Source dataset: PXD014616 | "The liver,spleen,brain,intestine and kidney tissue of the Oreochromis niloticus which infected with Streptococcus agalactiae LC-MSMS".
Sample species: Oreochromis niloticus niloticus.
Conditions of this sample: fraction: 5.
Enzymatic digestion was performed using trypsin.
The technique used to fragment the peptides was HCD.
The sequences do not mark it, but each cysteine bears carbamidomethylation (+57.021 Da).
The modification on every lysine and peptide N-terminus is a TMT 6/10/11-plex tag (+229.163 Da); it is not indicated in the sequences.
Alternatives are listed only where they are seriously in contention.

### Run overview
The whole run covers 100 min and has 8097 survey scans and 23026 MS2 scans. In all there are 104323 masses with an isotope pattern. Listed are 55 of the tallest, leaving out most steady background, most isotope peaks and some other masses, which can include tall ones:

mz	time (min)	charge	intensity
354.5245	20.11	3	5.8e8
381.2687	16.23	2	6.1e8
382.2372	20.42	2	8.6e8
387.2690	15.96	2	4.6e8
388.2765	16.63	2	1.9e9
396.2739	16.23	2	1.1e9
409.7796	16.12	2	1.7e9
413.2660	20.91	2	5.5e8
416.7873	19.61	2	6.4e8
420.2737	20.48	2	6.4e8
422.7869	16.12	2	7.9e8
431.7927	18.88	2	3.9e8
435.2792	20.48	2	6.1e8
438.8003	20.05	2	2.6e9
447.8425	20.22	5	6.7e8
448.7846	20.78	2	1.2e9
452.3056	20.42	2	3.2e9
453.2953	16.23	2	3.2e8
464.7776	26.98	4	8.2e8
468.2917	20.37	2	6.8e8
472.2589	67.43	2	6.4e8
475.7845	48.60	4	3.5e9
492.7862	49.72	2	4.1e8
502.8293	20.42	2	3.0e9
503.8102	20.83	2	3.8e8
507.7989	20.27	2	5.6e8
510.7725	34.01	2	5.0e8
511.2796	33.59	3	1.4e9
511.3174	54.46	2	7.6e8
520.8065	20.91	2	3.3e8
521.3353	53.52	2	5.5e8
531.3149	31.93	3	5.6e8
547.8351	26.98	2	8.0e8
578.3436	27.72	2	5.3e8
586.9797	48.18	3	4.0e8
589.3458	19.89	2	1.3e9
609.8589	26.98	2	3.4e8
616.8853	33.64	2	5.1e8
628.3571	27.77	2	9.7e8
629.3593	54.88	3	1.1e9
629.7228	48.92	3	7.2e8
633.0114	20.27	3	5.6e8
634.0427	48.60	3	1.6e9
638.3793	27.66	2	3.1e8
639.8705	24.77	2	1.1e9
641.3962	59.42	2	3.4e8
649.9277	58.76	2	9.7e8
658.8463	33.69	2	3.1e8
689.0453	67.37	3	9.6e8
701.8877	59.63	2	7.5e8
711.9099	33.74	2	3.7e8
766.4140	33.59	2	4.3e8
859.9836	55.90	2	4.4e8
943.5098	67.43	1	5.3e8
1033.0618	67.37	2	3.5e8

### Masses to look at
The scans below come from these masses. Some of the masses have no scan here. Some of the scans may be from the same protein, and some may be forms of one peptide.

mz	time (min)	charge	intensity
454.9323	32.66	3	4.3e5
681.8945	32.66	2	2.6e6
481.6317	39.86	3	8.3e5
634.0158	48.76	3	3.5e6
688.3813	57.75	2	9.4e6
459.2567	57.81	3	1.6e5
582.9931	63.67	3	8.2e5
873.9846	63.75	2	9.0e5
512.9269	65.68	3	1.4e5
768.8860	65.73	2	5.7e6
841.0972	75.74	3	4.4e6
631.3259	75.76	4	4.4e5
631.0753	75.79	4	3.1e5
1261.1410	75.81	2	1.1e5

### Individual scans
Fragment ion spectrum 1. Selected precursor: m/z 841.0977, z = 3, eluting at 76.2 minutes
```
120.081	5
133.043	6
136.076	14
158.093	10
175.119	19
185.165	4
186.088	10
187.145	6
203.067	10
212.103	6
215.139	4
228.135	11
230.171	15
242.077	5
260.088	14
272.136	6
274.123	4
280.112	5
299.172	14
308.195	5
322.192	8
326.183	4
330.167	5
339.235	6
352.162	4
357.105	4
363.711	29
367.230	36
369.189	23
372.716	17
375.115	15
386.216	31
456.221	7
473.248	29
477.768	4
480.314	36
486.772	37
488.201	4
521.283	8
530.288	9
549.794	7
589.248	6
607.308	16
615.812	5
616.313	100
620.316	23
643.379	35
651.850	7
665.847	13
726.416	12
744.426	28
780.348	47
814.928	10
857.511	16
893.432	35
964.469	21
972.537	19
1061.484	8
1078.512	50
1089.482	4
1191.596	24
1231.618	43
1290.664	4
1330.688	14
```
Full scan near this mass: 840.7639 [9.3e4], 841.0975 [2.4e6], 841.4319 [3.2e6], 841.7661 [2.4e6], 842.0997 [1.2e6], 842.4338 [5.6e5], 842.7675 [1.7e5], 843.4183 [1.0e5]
Putative IDs: {"HLYTLDSGDVINALCFSPNR": "99%"}
Source protein: Small ribosomal subunit protein RACK1 (gnb2l1, O42249)
Peak labels:
```
120.081	5 imm. F
133.043	6 imm. C(cam)
136.076	14 imm. Y
158.093	10 y(1)-NH3
175.119	19 y(1)
185.165	4 ?
186.088	10 internal-NA
187.145	6 internal-TL-CO
203.067	10 internal-DS
212.103	6 internal-PN
215.139	4 internal-TL
228.135	11 internal-IN
230.171	15 whole tag
242.077	5 internal-DSG-H2O
260.088	14 internal-DSG
272.136	6 y(2)-NH3
274.123	4 internal-LC
280.112	5 ?
299.172	14 internal-INA
308.195	5 ?
322.192	8 b(3)^2+
326.183	4 ?
330.167	5 internal-TLD
339.235	6 a(1)
352.162	4 ?
357.105	4 ?
363.711	29 b(4)-H2O^2+
367.230	36 b(1)
369.189	23 y(3)-NH3
372.716	17 b(4)^2+
375.115	15 internal-DSGD
386.216	31 y(3)
456.221	7 y(4)-NH3
473.248	29 y(4)
477.768	4 b(6)-H2O^2+
480.314	36 b(2)
486.772	37 b(6)^2+
488.201	4 ?
521.283	8 b(7)-H2O^2+
530.288	9 b(7)^2+
549.794	7 b(8)-H2O^2+
589.248	6 ?
607.308	16 b(9)-H2O^2+
615.812	5 ?
616.313	100 b(9)^2+
620.316	23 y(5)
643.379	35 b(3)
651.850	7 ?
665.847	13 b(10)^2+
726.416	12 b(4)-H2O
744.426	28 b(4)
780.348	47 y(6)
814.928	10 b(13)^2+
857.511	16 b(5)
893.432	35 y(7)
964.469	21 y(8)
972.537	19 b(6)
1061.484	8 y(9)-NH3
1078.512	50 y(9)
1089.482	4 ?
1191.596	24 y(10)
1231.618	43 b(9)
1290.664	4 y(11)
1330.688	14 b(10)
```

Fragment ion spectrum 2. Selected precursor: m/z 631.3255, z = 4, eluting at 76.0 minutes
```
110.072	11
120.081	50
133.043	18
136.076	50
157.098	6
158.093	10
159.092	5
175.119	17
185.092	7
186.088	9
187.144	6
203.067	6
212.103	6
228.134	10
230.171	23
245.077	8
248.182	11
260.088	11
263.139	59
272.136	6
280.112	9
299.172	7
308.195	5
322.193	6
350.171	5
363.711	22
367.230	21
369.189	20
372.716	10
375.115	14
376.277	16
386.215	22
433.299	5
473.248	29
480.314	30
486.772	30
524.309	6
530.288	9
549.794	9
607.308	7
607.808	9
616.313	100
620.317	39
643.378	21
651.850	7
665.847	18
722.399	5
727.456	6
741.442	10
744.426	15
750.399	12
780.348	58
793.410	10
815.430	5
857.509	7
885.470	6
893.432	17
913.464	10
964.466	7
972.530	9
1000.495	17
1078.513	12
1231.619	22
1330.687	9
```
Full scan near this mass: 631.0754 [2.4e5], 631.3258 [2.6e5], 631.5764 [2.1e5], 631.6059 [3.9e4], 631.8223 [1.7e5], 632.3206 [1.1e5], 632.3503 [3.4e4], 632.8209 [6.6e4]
Putative IDs: {"HLYTLDSGDVINALCFSPNR isolated at M+1": "99%"}
Source protein: Small ribosomal subunit protein RACK1 (gnb2l1, O42249)
Peak labels:
```
110.072	11 imm. H
120.081	50 imm. F
133.043	18 imm. C(cam)
136.076	50 imm. Y
157.098	6 internal-SP-CO
158.093	10 y(1)-NH3
159.092	5 ?
175.119	17 y(1)
185.092	7 internal-SP
186.088	9 internal-NA
187.144	6 ?
203.067	6 internal-DS
212.103	6 internal-PN
228.134	10 internal-IN
230.171	23 whole tag
245.077	8 ?
248.182	11 ?
260.088	11 internal-DSG
263.139	59 ?
272.136	6 y(2)-NH3
280.112	9 ?
299.172	7 internal-INA
308.195	5 ?
322.193	6 b(3)^2+
350.171	5 ?
363.711	22 b(4)-H2O^2+
367.230	21 b(1)
369.189	20 y(3)-NH3
372.716	10 b(4)^2+
375.115	14 internal-DSGD
376.277	16 ?
386.215	22 y(3)
433.299	5 ?
473.248	29 y(4)
480.314	30 b(2)
486.772	30 b(6)^2+
524.309	6 ?
530.288	9 b(7)^2+
549.794	9 b(8)-H2O^2+
607.308	7 b(9)-H2O^2+
607.808	9 b(9)-H2O^2+ iso1
616.313	100 b(9)^2+
620.317	39 y(5)
643.378	21 b(3)
651.850	7 ?
665.847	18 b(10)^2+
722.399	5 ?
727.456	6 ?
741.442	10 ?
744.426	15 b(4)
750.399	12 ?
780.348	58 y(6)
793.410	10 ?
815.430	5 ?
857.509	7 b(5)
885.470	6 ?
893.432	17 y(7)
913.464	10 ?
964.466	7 y(8)
972.530	9 b(6)
1000.495	17 ?
1078.513	12 y(9)
1231.619	22 b(9)
1330.687	9 b(10)
```

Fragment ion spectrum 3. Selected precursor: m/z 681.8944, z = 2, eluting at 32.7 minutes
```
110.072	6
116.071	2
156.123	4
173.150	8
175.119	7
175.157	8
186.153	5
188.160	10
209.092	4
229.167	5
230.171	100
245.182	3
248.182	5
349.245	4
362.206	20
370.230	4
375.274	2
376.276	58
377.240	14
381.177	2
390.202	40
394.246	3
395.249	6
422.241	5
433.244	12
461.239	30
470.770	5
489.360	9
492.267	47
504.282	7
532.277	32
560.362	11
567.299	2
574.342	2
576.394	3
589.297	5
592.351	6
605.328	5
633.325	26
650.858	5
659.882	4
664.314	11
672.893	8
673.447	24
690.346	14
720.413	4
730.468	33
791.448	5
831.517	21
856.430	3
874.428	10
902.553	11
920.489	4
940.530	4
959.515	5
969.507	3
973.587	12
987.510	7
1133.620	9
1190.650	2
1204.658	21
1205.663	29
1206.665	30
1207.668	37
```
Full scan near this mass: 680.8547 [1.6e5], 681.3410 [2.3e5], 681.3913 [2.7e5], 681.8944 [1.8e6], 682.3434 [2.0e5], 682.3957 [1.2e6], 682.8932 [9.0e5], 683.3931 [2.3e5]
Putative IDs: {"CAATGPSIK": "99%"}
Source protein: Small ribosomal subunit protein RACK1 (gnb2l1, O42249)
Peak labels:
```
110.072	6 ?
116.071	2 ?
156.123	4 ?
173.150	8 ?
175.119	7 ?
175.157	8 ?
186.153	5 ?
188.160	10 ?
209.092	4 ?
229.167	5 ?
230.171	100 whole tag
245.182	3 ?
248.182	5 ?
349.245	4 ?
362.206	20 a(1)
370.230	4 ?
375.274	2 ?
376.276	58 y(1)
377.240	14 ?
381.177	2 ?
390.202	40 b(1)
394.246	3 ?
395.249	6 ?
422.241	5 ?
433.244	12 a(2)
461.239	30 b(2)
470.770	5 ?
489.360	9 y(2)
492.267	47 ?
504.282	7 a(3)
532.277	32 b(3)
560.362	11 ?
567.299	2 ?
574.342	2 ?
576.394	3 y(3)
589.297	5 ?
592.351	6 ?
605.328	5 a(4)
633.325	26 b(4)
650.858	5 ?
659.882	4 ?
664.314	11 ?
672.893	8 p-H2O^2+
673.447	24 y(4)
690.346	14 b(5)
720.413	4 ?
730.468	33 y(5)
791.448	5 ?
831.517	21 y(6)
856.430	3 ?
874.428	10 b(7)
902.553	11 y(7)
920.489	4 ?
940.530	4 ?
959.515	5 a(8)
969.507	3 b(8)-H2O
973.587	12 y(8)
987.510	7 b(8)
1133.620	9 ?
1190.650	2 ?
1204.658	21 ?
1205.663	29 ?
1206.665	30 ?
1207.668	37 ?
```

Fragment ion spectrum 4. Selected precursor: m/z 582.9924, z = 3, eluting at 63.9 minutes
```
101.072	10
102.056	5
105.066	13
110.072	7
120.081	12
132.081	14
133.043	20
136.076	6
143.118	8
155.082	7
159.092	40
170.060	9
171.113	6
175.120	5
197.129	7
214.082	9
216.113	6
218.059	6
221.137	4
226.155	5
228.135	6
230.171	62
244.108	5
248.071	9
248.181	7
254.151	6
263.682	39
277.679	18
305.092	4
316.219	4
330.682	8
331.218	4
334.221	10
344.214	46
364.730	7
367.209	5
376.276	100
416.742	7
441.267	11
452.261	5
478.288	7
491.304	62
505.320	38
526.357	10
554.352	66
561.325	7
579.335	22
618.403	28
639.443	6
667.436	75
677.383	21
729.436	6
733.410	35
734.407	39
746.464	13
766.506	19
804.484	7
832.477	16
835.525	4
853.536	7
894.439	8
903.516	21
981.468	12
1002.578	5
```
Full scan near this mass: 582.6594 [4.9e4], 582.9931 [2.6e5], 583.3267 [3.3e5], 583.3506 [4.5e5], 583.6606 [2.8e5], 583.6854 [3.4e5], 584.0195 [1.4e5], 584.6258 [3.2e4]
Putative IDs: {"NPIIVSCGWDK": "99%"}
Source protein: Small ribosomal subunit protein RACK1 (gnb2l1, O42249)
Peak labels:
```
101.072	10 ?
102.056	5 ?
105.066	13 ?
110.072	7 ?
120.081	12 ?
132.081	14 ?
133.043	20 imm. C(cam)
136.076	6 ?
143.118	8 ?
155.082	7 ?
159.092	40 imm. W
170.060	9 ?
171.113	6 ?
175.120	5 ?
197.129	7 ?
214.082	9 ?
216.113	6 internal-GW-CO
218.059	6 internal-CG
221.137	4 ?
226.155	5 ?
228.135	6 ?
230.171	62 whole tag
244.108	5 internal-GW
248.071	9 internal-SC
248.181	7 ?
254.151	6 ?
263.682	39 ?
277.679	18 ?
305.092	4 internal-SCG
316.219	4 a(1)
330.682	8 y(3)-NH3^2+
331.218	4 ?
334.221	10 ?
344.214	46 b(1)
364.730	7 ?
367.209	5 ?
376.276	100 y(1)
416.742	7 ?
441.267	11 b(2)
452.261	5 ?
478.288	7 ?
491.304	62 y(2)
505.320	38 ?
526.357	10 a(3)
554.352	66 b(3)
561.325	7 ?
579.335	22 ?
618.403	28 ?
639.443	6 a(4)
667.436	75 b(4)
677.383	21 y(3)
729.436	6 ?
733.410	35 ?
734.407	39 y(4)
746.464	13 ?
766.506	19 b(5)
804.484	7 ?
832.477	16 ?
835.525	4 b(6)-H2O
853.536	7 b(6)
894.439	8 y(5)
903.516	21 ?
981.468	12 y(6)
1002.578	5 ?
```

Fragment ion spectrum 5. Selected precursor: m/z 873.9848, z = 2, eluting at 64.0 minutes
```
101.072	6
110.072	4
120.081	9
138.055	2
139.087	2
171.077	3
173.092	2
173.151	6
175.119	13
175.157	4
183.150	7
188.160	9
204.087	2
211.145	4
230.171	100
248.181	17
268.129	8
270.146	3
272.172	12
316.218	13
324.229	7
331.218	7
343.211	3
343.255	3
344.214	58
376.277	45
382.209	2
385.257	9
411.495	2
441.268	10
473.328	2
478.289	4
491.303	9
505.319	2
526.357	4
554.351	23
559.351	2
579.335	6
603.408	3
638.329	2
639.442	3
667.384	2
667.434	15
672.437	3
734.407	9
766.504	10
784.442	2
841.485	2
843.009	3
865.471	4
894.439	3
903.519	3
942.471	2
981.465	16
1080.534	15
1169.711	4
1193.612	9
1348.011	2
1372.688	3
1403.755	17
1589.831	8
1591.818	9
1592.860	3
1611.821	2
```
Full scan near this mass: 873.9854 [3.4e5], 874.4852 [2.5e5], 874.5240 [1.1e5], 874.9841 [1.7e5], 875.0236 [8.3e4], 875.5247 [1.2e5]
Same neutral mass as scan 4, at another charge and at about the same time. Shared peaks include scan 4's b(3), b(4), b(5), y(1), y(2), y(4), y(5) and y(6).
Putative IDs: {"NPIIVSCGWDK": "99%"}
Source protein: Small ribosomal subunit protein RACK1 (gnb2l1, O42249)
Peak labels:
```
101.072	6 ?
110.072	4 ?
120.081	9 ?
138.055	2 ?
139.087	2 ?
171.077	3 ?
173.092	2 ?
173.151	6 ?
175.119	13 ?
175.157	4 ?
183.150	7 internal-PI-CO
188.160	9 ?
204.087	2 ?
211.145	4 internal-PI
230.171	100 whole tag
248.181	17 ?
268.129	8 ?
270.146	3 ?
272.172	12 ?
316.218	13 a(1)
324.229	7 internal-PII
331.218	7 ?
343.211	3 ?
343.255	3 ?
344.214	58 b(1)
376.277	45 y(1)
382.209	2 ?
385.257	9 ?
411.495	2 ?
441.268	10 b(2)
473.328	2 ?
478.289	4 ?
491.303	9 y(2)
505.319	2 ?
526.357	4 a(3)
554.351	23 b(3)
559.351	2 ?
579.335	6 ?
603.408	3 ?
638.329	2 ?
639.442	3 a(4)
667.384	2 ?
667.434	15 b(4)
672.437	3 ?
734.407	9 y(4)
766.504	10 b(5)
784.442	2 ?
841.485	2 ?
843.009	3 ?
865.471	4 p-NH3^2+
894.439	3 y(5)
903.519	3 ?
942.471	2 ?
981.465	16 y(6)
1080.534	15 y(7)
1169.711	4 ?
1193.612	9 y(8)
1348.011	2 ?
1372.688	3 ?
1403.755	17 y(10)
1589.831	8 ?
1591.818	9 ?
1592.860	3 ?
1611.821	2 ?
```

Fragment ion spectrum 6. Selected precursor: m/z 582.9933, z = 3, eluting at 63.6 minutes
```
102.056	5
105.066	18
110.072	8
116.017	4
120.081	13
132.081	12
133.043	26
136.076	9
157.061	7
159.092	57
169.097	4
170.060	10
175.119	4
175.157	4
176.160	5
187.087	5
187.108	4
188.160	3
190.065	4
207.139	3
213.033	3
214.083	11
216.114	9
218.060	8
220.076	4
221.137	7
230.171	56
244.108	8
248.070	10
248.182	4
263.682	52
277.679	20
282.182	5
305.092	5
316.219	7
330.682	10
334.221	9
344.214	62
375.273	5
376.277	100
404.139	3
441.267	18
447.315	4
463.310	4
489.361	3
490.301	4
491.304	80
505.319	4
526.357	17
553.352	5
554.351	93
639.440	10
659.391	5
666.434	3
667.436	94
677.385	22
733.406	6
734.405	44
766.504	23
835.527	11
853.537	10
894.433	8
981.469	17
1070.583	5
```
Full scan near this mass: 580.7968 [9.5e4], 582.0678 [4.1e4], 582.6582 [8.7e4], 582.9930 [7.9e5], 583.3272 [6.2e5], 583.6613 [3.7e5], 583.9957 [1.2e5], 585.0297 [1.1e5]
Same precursor as scan 4 and at about the same time. Recurring here: scan 4's b(5), b(6), y(1), y(2), y(3), y(4), y(5) and y(6).
Putative IDs: {"NPIIVSCGWDK": "99%"}
Source protein: Small ribosomal subunit protein RACK1 (gnb2l1, O42249)
Peak labels:
```
102.056	5 ?
105.066	18 ?
110.072	8 ?
116.017	4 ?
120.081	13 ?
132.081	12 ?
133.043	26 imm. C(cam)
136.076	9 ?
157.061	7 ?
159.092	57 imm. W
169.097	4 internal-VS-H2O
170.060	10 ?
175.119	4 ?
175.157	4 ?
176.160	5 ?
187.087	5 ?
187.108	4 internal-VS
188.160	3 ?
190.065	4 internal-CG-CO
207.139	3 ?
213.033	3 ?
214.083	11 ?
216.114	9 internal-GW-CO
218.060	8 internal-CG
220.076	4 internal-SC-CO
221.137	7 ?
230.171	56 whole tag
244.108	8 internal-GW
248.070	10 internal-SC
248.182	4 ?
263.682	52 ?
277.679	20 ?
282.182	5 ?
305.092	5 internal-SCG
316.219	7 a(1)
330.682	10 y(3)-NH3^2+
334.221	9 ?
344.214	62 b(1)
375.273	5 ?
376.277	100 y(1)
404.139	3 internal-CGW
441.267	18 b(2)
447.315	4 ?
463.310	4 ?
489.361	3 ?
490.301	4 ?
491.304	80 y(2)
505.319	4 ?
526.357	17 a(3)
553.352	5 ?
554.351	93 b(3)
639.440	10 a(4)
659.391	5 ?
666.434	3 ?
667.436	94 b(4)
677.385	22 y(3)
733.406	6 ?
734.405	44 y(4)
766.504	23 b(5)
835.527	11 b(6)-H2O
853.537	10 b(6)
894.433	8 y(5)
981.469	17 y(6)
1070.583	5 b(8)
```

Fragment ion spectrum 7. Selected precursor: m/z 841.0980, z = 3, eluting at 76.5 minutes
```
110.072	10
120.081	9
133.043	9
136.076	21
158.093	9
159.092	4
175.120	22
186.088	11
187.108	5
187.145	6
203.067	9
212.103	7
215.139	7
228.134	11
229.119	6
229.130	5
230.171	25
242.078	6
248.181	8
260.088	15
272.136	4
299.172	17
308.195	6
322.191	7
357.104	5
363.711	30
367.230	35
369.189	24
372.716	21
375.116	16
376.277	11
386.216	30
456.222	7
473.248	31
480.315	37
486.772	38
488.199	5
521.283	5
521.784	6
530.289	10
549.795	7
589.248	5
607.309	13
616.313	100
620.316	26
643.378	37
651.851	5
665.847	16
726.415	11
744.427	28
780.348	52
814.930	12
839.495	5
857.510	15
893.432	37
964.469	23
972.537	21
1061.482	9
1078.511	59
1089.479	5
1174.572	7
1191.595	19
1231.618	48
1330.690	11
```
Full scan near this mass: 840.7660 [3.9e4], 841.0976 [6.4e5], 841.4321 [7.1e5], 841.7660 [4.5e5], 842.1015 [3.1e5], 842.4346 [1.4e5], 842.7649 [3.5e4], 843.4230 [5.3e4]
Same precursor as scan 1 and at about the same time. Shared peaks include scan 1's y(3), y(4), y(5), y(6), y(7), y(8), y(9) and y(10).
Putative IDs: {"HLYTLDSGDVINALCFSPNR": "99%"}
Source protein: Small ribosomal subunit protein RACK1 (gnb2l1, O42249)
Peak labels:
```
110.072	10 imm. H
120.081	9 imm. F
133.043	9 imm. C(cam)
136.076	21 imm. Y
158.093	9 y(1)-NH3
159.092	4 ?
175.120	22 y(1)
186.088	11 internal-NA
187.108	5 ?
187.145	6 internal-TL-CO
203.067	9 internal-DS
212.103	7 internal-PN
215.139	7 internal-TL
228.134	11 internal-IN
229.119	6 internal-LD
229.130	5 ?
230.171	25 whole tag
242.078	6 internal-DSG-H2O
248.181	8 ?
260.088	15 internal-DSG
272.136	4 y(2)-NH3
299.172	17 internal-INA
308.195	6 ?
322.191	7 b(3)^2+
357.104	5 ?
363.711	30 b(4)-H2O^2+
367.230	35 b(1)
369.189	24 y(3)-NH3
372.716	21 b(4)^2+
375.116	16 internal-DSGD
376.277	11 ?
386.216	30 y(3)
456.222	7 y(4)-NH3
473.248	31 y(4)
480.315	37 b(2)
486.772	38 b(6)^2+
488.199	5 ?
521.283	5 b(7)-H2O^2+
521.784	6 b(7)-H2O^2+ iso1
530.289	10 b(7)^2+
549.795	7 b(8)-H2O^2+
589.248	5 ?
607.309	13 b(9)-H2O^2+
616.313	100 b(9)^2+
620.316	26 y(5)
643.378	37 b(3)
651.851	5 ?
665.847	16 b(10)^2+
726.415	11 b(4)-H2O
744.427	28 b(4)
780.348	52 y(6)
814.930	12 b(13)^2+
839.495	5 b(5)-H2O
857.510	15 b(5)
893.432	37 y(7)
964.469	23 y(8)
972.537	21 b(6)
1061.482	9 y(9)-NH3
1078.511	59 y(9)
1089.479	5 ?
1174.572	7 y(10)-NH3
1191.595	19 y(10)
1231.618	48 b(9)
1330.690	11 b(10)
```

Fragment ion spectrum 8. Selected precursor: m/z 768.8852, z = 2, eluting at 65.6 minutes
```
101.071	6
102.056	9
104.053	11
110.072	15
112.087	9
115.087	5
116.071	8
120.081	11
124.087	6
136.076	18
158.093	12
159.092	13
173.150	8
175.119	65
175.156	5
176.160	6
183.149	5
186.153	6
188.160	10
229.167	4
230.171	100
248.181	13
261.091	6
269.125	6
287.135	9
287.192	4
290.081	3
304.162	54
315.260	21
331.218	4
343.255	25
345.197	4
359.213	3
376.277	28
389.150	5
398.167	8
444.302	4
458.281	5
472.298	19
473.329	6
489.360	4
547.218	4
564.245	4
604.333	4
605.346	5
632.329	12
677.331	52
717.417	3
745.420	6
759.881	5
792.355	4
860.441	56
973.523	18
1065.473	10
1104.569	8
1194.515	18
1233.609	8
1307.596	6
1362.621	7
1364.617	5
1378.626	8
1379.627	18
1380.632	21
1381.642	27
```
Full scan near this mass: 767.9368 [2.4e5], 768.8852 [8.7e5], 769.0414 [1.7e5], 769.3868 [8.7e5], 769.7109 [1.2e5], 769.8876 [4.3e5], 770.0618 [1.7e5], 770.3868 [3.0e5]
Putative IDs: {"IECIDIMEER": "99%"}
Source protein: Heterogeneous nuclear ribonucleoprotein A3 (hnrnpa3, I3JPM8)
Peak labels:
```
101.071	6 ?
102.056	9 imm. E
104.053	11 imm. M
110.072	15 ?
112.087	9 imm. R-NH3
115.087	5 ?
116.071	8 ?
120.081	11 ?
124.087	6 ?
136.076	18 ?
158.093	12 y(1)-NH3
159.092	13 ?
173.150	8 ?
175.119	65 y(1)
175.156	5 ?
176.160	6 ?
183.149	5 ?
186.153	6 ?
188.160	10 ?
229.167	4 ?
230.171	100 whole tag
248.181	13 ?
261.091	6 internal-ME
269.125	6 ?
287.135	9 y(2)-NH3
287.192	4 ?
290.081	3 internal-EC
304.162	54 y(2)
315.260	21 a(1)
331.218	4 ?
343.255	25 b(1)
345.197	4 ?
359.213	3 ?
376.277	28 ?
389.150	5 internal-CID
398.167	8 ?
444.302	4 a(2)
458.281	5 ?
472.298	19 b(2)
473.329	6 ?
489.360	4 ?
547.218	4 y(4)-NH3
564.245	4 y(4)
604.333	4 a(3)
605.346	5 ?
632.329	12 b(3)
677.331	52 y(5)
717.417	3 a(4)
745.420	6 b(4)
759.881	5 p-H2O^2+
792.355	4 y(6)
860.441	56 b(5)
973.523	18 b(6)
1065.473	10 y(8)
1104.569	8 b(7)
1194.515	18 y(9)
1233.609	8 b(8)
1307.596	6 ?
1362.621	7 ?
1364.617	5 ?
1378.626	8 ?
1379.627	18 ?
1380.632	21 ?
1381.642	27 ?
```

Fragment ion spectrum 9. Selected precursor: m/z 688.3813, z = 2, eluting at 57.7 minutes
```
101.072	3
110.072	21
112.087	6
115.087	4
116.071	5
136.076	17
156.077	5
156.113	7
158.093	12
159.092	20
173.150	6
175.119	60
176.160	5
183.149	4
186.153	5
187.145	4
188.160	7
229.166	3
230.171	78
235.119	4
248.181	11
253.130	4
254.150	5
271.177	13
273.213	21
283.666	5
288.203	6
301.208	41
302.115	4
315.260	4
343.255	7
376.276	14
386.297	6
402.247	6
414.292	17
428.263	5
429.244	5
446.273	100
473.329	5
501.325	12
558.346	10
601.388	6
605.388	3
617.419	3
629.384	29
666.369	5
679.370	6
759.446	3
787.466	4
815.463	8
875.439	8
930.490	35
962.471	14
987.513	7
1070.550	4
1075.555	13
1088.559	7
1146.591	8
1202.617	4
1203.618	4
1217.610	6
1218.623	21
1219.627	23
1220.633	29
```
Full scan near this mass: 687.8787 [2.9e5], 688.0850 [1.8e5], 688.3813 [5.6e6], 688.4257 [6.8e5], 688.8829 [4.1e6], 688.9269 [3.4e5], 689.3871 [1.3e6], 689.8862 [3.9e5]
Putative IDs: {"ALSGAWDGTLR": "99%"}
Source protein: Small ribosomal subunit protein RACK1 (gnb2l1, O42249)
Peak labels:
```
101.072	3 ?
110.072	21 ?
112.087	6 imm. R-NH3
115.087	4 ?
116.071	5 ?
136.076	17 ?
156.077	5 ?
156.113	7 ?
158.093	12 y(1)-NH3
159.092	20 imm. W
173.150	6 ?
175.119	60 y(1)
176.160	5 ?
183.149	4 ?
186.153	5 ?
187.145	4 ?
188.160	7 ?
229.166	3 ?
230.171	78 whole tag
235.119	4 ?
248.181	11 ?
253.130	4 ?
254.150	5 ?
271.177	13 y(2)-NH3
273.213	21 a(1)
283.666	5 ?
288.203	6 y(2)
301.208	41 b(1)
302.115	4 internal-WD
315.260	4 ?
343.255	7 ?
376.276	14 ?
386.297	6 a(2)
402.247	6 ?
414.292	17 b(2)
428.263	5 y(4)-H2O
429.244	5 y(4)-NH3
446.273	100 y(4)
473.329	5 a(3)
501.325	12 b(3)
558.346	10 b(4)
601.388	6 a(5)
605.388	3 ?
617.419	3 ?
629.384	29 b(5)
666.369	5 ?
679.370	6 p-H2O^2+
759.446	3 ?
787.466	4 a(6)
815.463	8 b(6)
875.439	8 y(8)
930.490	35 b(7)
962.471	14 y(9)
987.513	7 b(8)
1070.550	4 b(9)-H2O
1075.555	13 y(10)
1088.559	7 b(9)
1146.591	8 ?
1202.617	4 ?
1203.618	4 ?
1217.610	6 ?
1218.623	21 ?
1219.627	23 ?
1220.633	29 ?
```

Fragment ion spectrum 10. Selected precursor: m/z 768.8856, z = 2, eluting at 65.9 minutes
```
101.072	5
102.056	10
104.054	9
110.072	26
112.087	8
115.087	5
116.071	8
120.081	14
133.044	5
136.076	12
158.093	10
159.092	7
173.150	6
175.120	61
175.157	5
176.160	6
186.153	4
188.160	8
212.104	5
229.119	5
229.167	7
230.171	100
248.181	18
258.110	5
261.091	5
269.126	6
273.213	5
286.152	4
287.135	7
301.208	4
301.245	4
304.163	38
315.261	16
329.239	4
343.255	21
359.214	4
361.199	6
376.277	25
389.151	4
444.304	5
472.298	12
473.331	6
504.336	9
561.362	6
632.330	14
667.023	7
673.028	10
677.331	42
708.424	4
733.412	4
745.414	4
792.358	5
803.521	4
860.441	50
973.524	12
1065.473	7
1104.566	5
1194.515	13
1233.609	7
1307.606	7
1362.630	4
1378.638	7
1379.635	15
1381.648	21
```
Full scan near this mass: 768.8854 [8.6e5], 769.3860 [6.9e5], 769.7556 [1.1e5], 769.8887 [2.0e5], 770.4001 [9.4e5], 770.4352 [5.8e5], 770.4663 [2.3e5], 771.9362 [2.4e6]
The same precursor as scan 8 and at about the same time. The peaks in common include that scan's b(7), b(8), y(1), y(2), y(5), y(6), y(8) and y(9).
Putative IDs: {"IECIDIMEER": "99%"}
Source protein: Heterogeneous nuclear ribonucleoprotein A3 (hnrnpa3, I3JPM8)
Peak labels:
```
101.072	5 ?
102.056	10 imm. E
104.054	9 imm. M
110.072	26 ?
112.087	8 imm. R-NH3
115.087	5 ?
116.071	8 ?
120.081	14 ?
133.044	5 imm. C(cam)
136.076	12 ?
158.093	10 y(1)-NH3
159.092	7 ?
173.150	6 ?
175.120	61 y(1)
175.157	5 ?
176.160	6 ?
186.153	4 ?
188.160	8 ?
212.104	5 ?
229.119	5 internal-ID
229.167	7 ?
230.171	100 whole tag
248.181	18 ?
258.110	5 ?
261.091	5 internal-ME
269.126	6 ?
273.213	5 ?
286.152	4 y(2)-H2O
287.135	7 y(2)-NH3
301.208	4 ?
301.245	4 ?
304.163	38 y(2)
315.261	16 a(1)
329.239	4 ?
343.255	21 b(1)
359.214	4 ?
361.199	6 ?
376.277	25 ?
389.151	4 internal-CID
444.304	5 a(2)
472.298	12 b(2)
473.331	6 ?
504.336	9 ?
561.362	6 ?
632.330	14 b(3)
667.023	7 ?
673.028	10 ?
677.331	42 y(5)
708.424	4 ?
733.412	4 ?
745.414	4 b(4)
792.358	5 y(6)
803.521	4 ?
860.441	50 b(5)
973.524	12 b(6)
1065.473	7 y(8)
1104.566	5 b(7)
1194.515	13 y(9)
1233.609	7 b(8)
1307.606	7 ?
1362.630	4 ?
1378.638	7 ?
1379.635	15 ?
1381.648	21 ?
```

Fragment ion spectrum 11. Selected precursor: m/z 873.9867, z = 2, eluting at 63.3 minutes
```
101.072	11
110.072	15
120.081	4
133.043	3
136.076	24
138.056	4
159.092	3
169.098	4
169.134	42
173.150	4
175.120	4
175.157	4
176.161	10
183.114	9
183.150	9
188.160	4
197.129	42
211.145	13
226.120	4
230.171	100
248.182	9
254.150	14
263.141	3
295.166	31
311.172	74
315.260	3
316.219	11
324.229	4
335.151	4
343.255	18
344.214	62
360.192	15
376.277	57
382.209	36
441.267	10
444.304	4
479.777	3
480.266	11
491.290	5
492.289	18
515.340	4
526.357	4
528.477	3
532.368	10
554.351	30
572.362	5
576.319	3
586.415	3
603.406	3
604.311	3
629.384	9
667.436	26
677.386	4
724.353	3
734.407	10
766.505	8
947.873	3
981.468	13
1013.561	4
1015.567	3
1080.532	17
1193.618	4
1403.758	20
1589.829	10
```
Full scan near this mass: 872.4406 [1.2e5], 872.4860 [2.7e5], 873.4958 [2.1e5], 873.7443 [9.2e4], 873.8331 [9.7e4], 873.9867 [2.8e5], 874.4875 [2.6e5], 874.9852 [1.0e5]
Same neutral mass as scan 6, in a different charge state and at about the same time. Recurring here: scan 6's b(2), b(3), b(4), b(5), y(1), y(3), y(4) and y(6).
Putative IDs: {"NPIIVSCGWDK": "99%"}
Source protein: Small ribosomal subunit protein RACK1 (gnb2l1, O42249)
Peak labels:
```
101.072	11 ?
110.072	15 ?
120.081	4 ?
133.043	3 imm. C(cam)
136.076	24 ?
138.056	4 ?
159.092	3 imm. W
169.098	4 ?
169.134	42 ?
173.150	4 ?
175.120	4 ?
175.157	4 ?
176.161	10 ?
183.114	9 ?
183.150	9 ?
188.160	4 ?
197.129	42 ?
211.145	13 ?
226.120	4 ?
230.171	100 whole tag
248.182	9 ?
254.150	14 ?
263.141	3 ?
295.166	31 ?
311.172	74 ?
315.260	3 ?
316.219	11 a(1)
324.229	4 internal-PII
335.151	4 ?
343.255	18 ?
344.214	62 b(1)
360.192	15 ?
376.277	57 y(1)
382.209	36 ?
441.267	10 b(2)
444.304	4 ?
479.777	3 ?
480.266	11 ?
491.290	5 ?
492.289	18 ?
515.340	4 ?
526.357	4 a(3)
528.477	3 ?
532.368	10 ?
554.351	30 b(3)
572.362	5 ?
576.319	3 ?
586.415	3 ?
603.406	3 ?
604.311	3 ?
629.384	9 ?
667.436	26 b(4)
677.386	4 y(3)
724.353	3 ?
734.407	10 y(4)
766.505	8 b(5)
947.873	3 ?
981.468	13 y(6)
1013.561	4 b(7)
1015.567	3 ?
1080.532	17 y(7)
1193.618	4 y(8)
1403.758	20 y(10)
1589.829	10 ?
```

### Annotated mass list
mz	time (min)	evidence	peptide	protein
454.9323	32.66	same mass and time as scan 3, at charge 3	CAATGPSIK	gnb2l1
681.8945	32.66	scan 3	CAATGPSIK	gnb2l1
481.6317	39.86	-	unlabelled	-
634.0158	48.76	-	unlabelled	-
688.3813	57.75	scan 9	ALSGAWDGTLR	gnb2l1
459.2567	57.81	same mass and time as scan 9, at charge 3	ALSGAWDGTLR	gnb2l1
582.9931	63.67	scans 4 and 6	NPIIVSCGWDK	gnb2l1
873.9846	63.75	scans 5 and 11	NPIIVSCGWDK	gnb2l1
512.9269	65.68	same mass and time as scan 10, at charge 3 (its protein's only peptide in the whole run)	IECIDIMEER	hnrnpa3 (rests on one peptide)
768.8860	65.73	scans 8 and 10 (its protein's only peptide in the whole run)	IECIDIMEER	hnrnpa3 (rests on one peptide)
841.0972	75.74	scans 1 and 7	HLYTLDSGDVINALCFSPNR	gnb2l1
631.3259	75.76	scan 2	HLYTLDSGDVINALCFSPNR isolated at M+1	gnb2l1
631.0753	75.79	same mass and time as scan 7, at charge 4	HLYTLDSGDVINALCFSPNR	gnb2l1
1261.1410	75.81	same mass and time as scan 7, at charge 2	HLYTLDSGDVINALCFSPNR	gnb2l1

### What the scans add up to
- Scans 1, 2, 3, 4, 5, 6, 7, 9 and 11: 4 peptides of Small ribosomal subunit protein RACK1 (gnb2l1, O42249). These scans cover residues 78-88, 162-172, 226-245 and 249-257 of its 317 residues.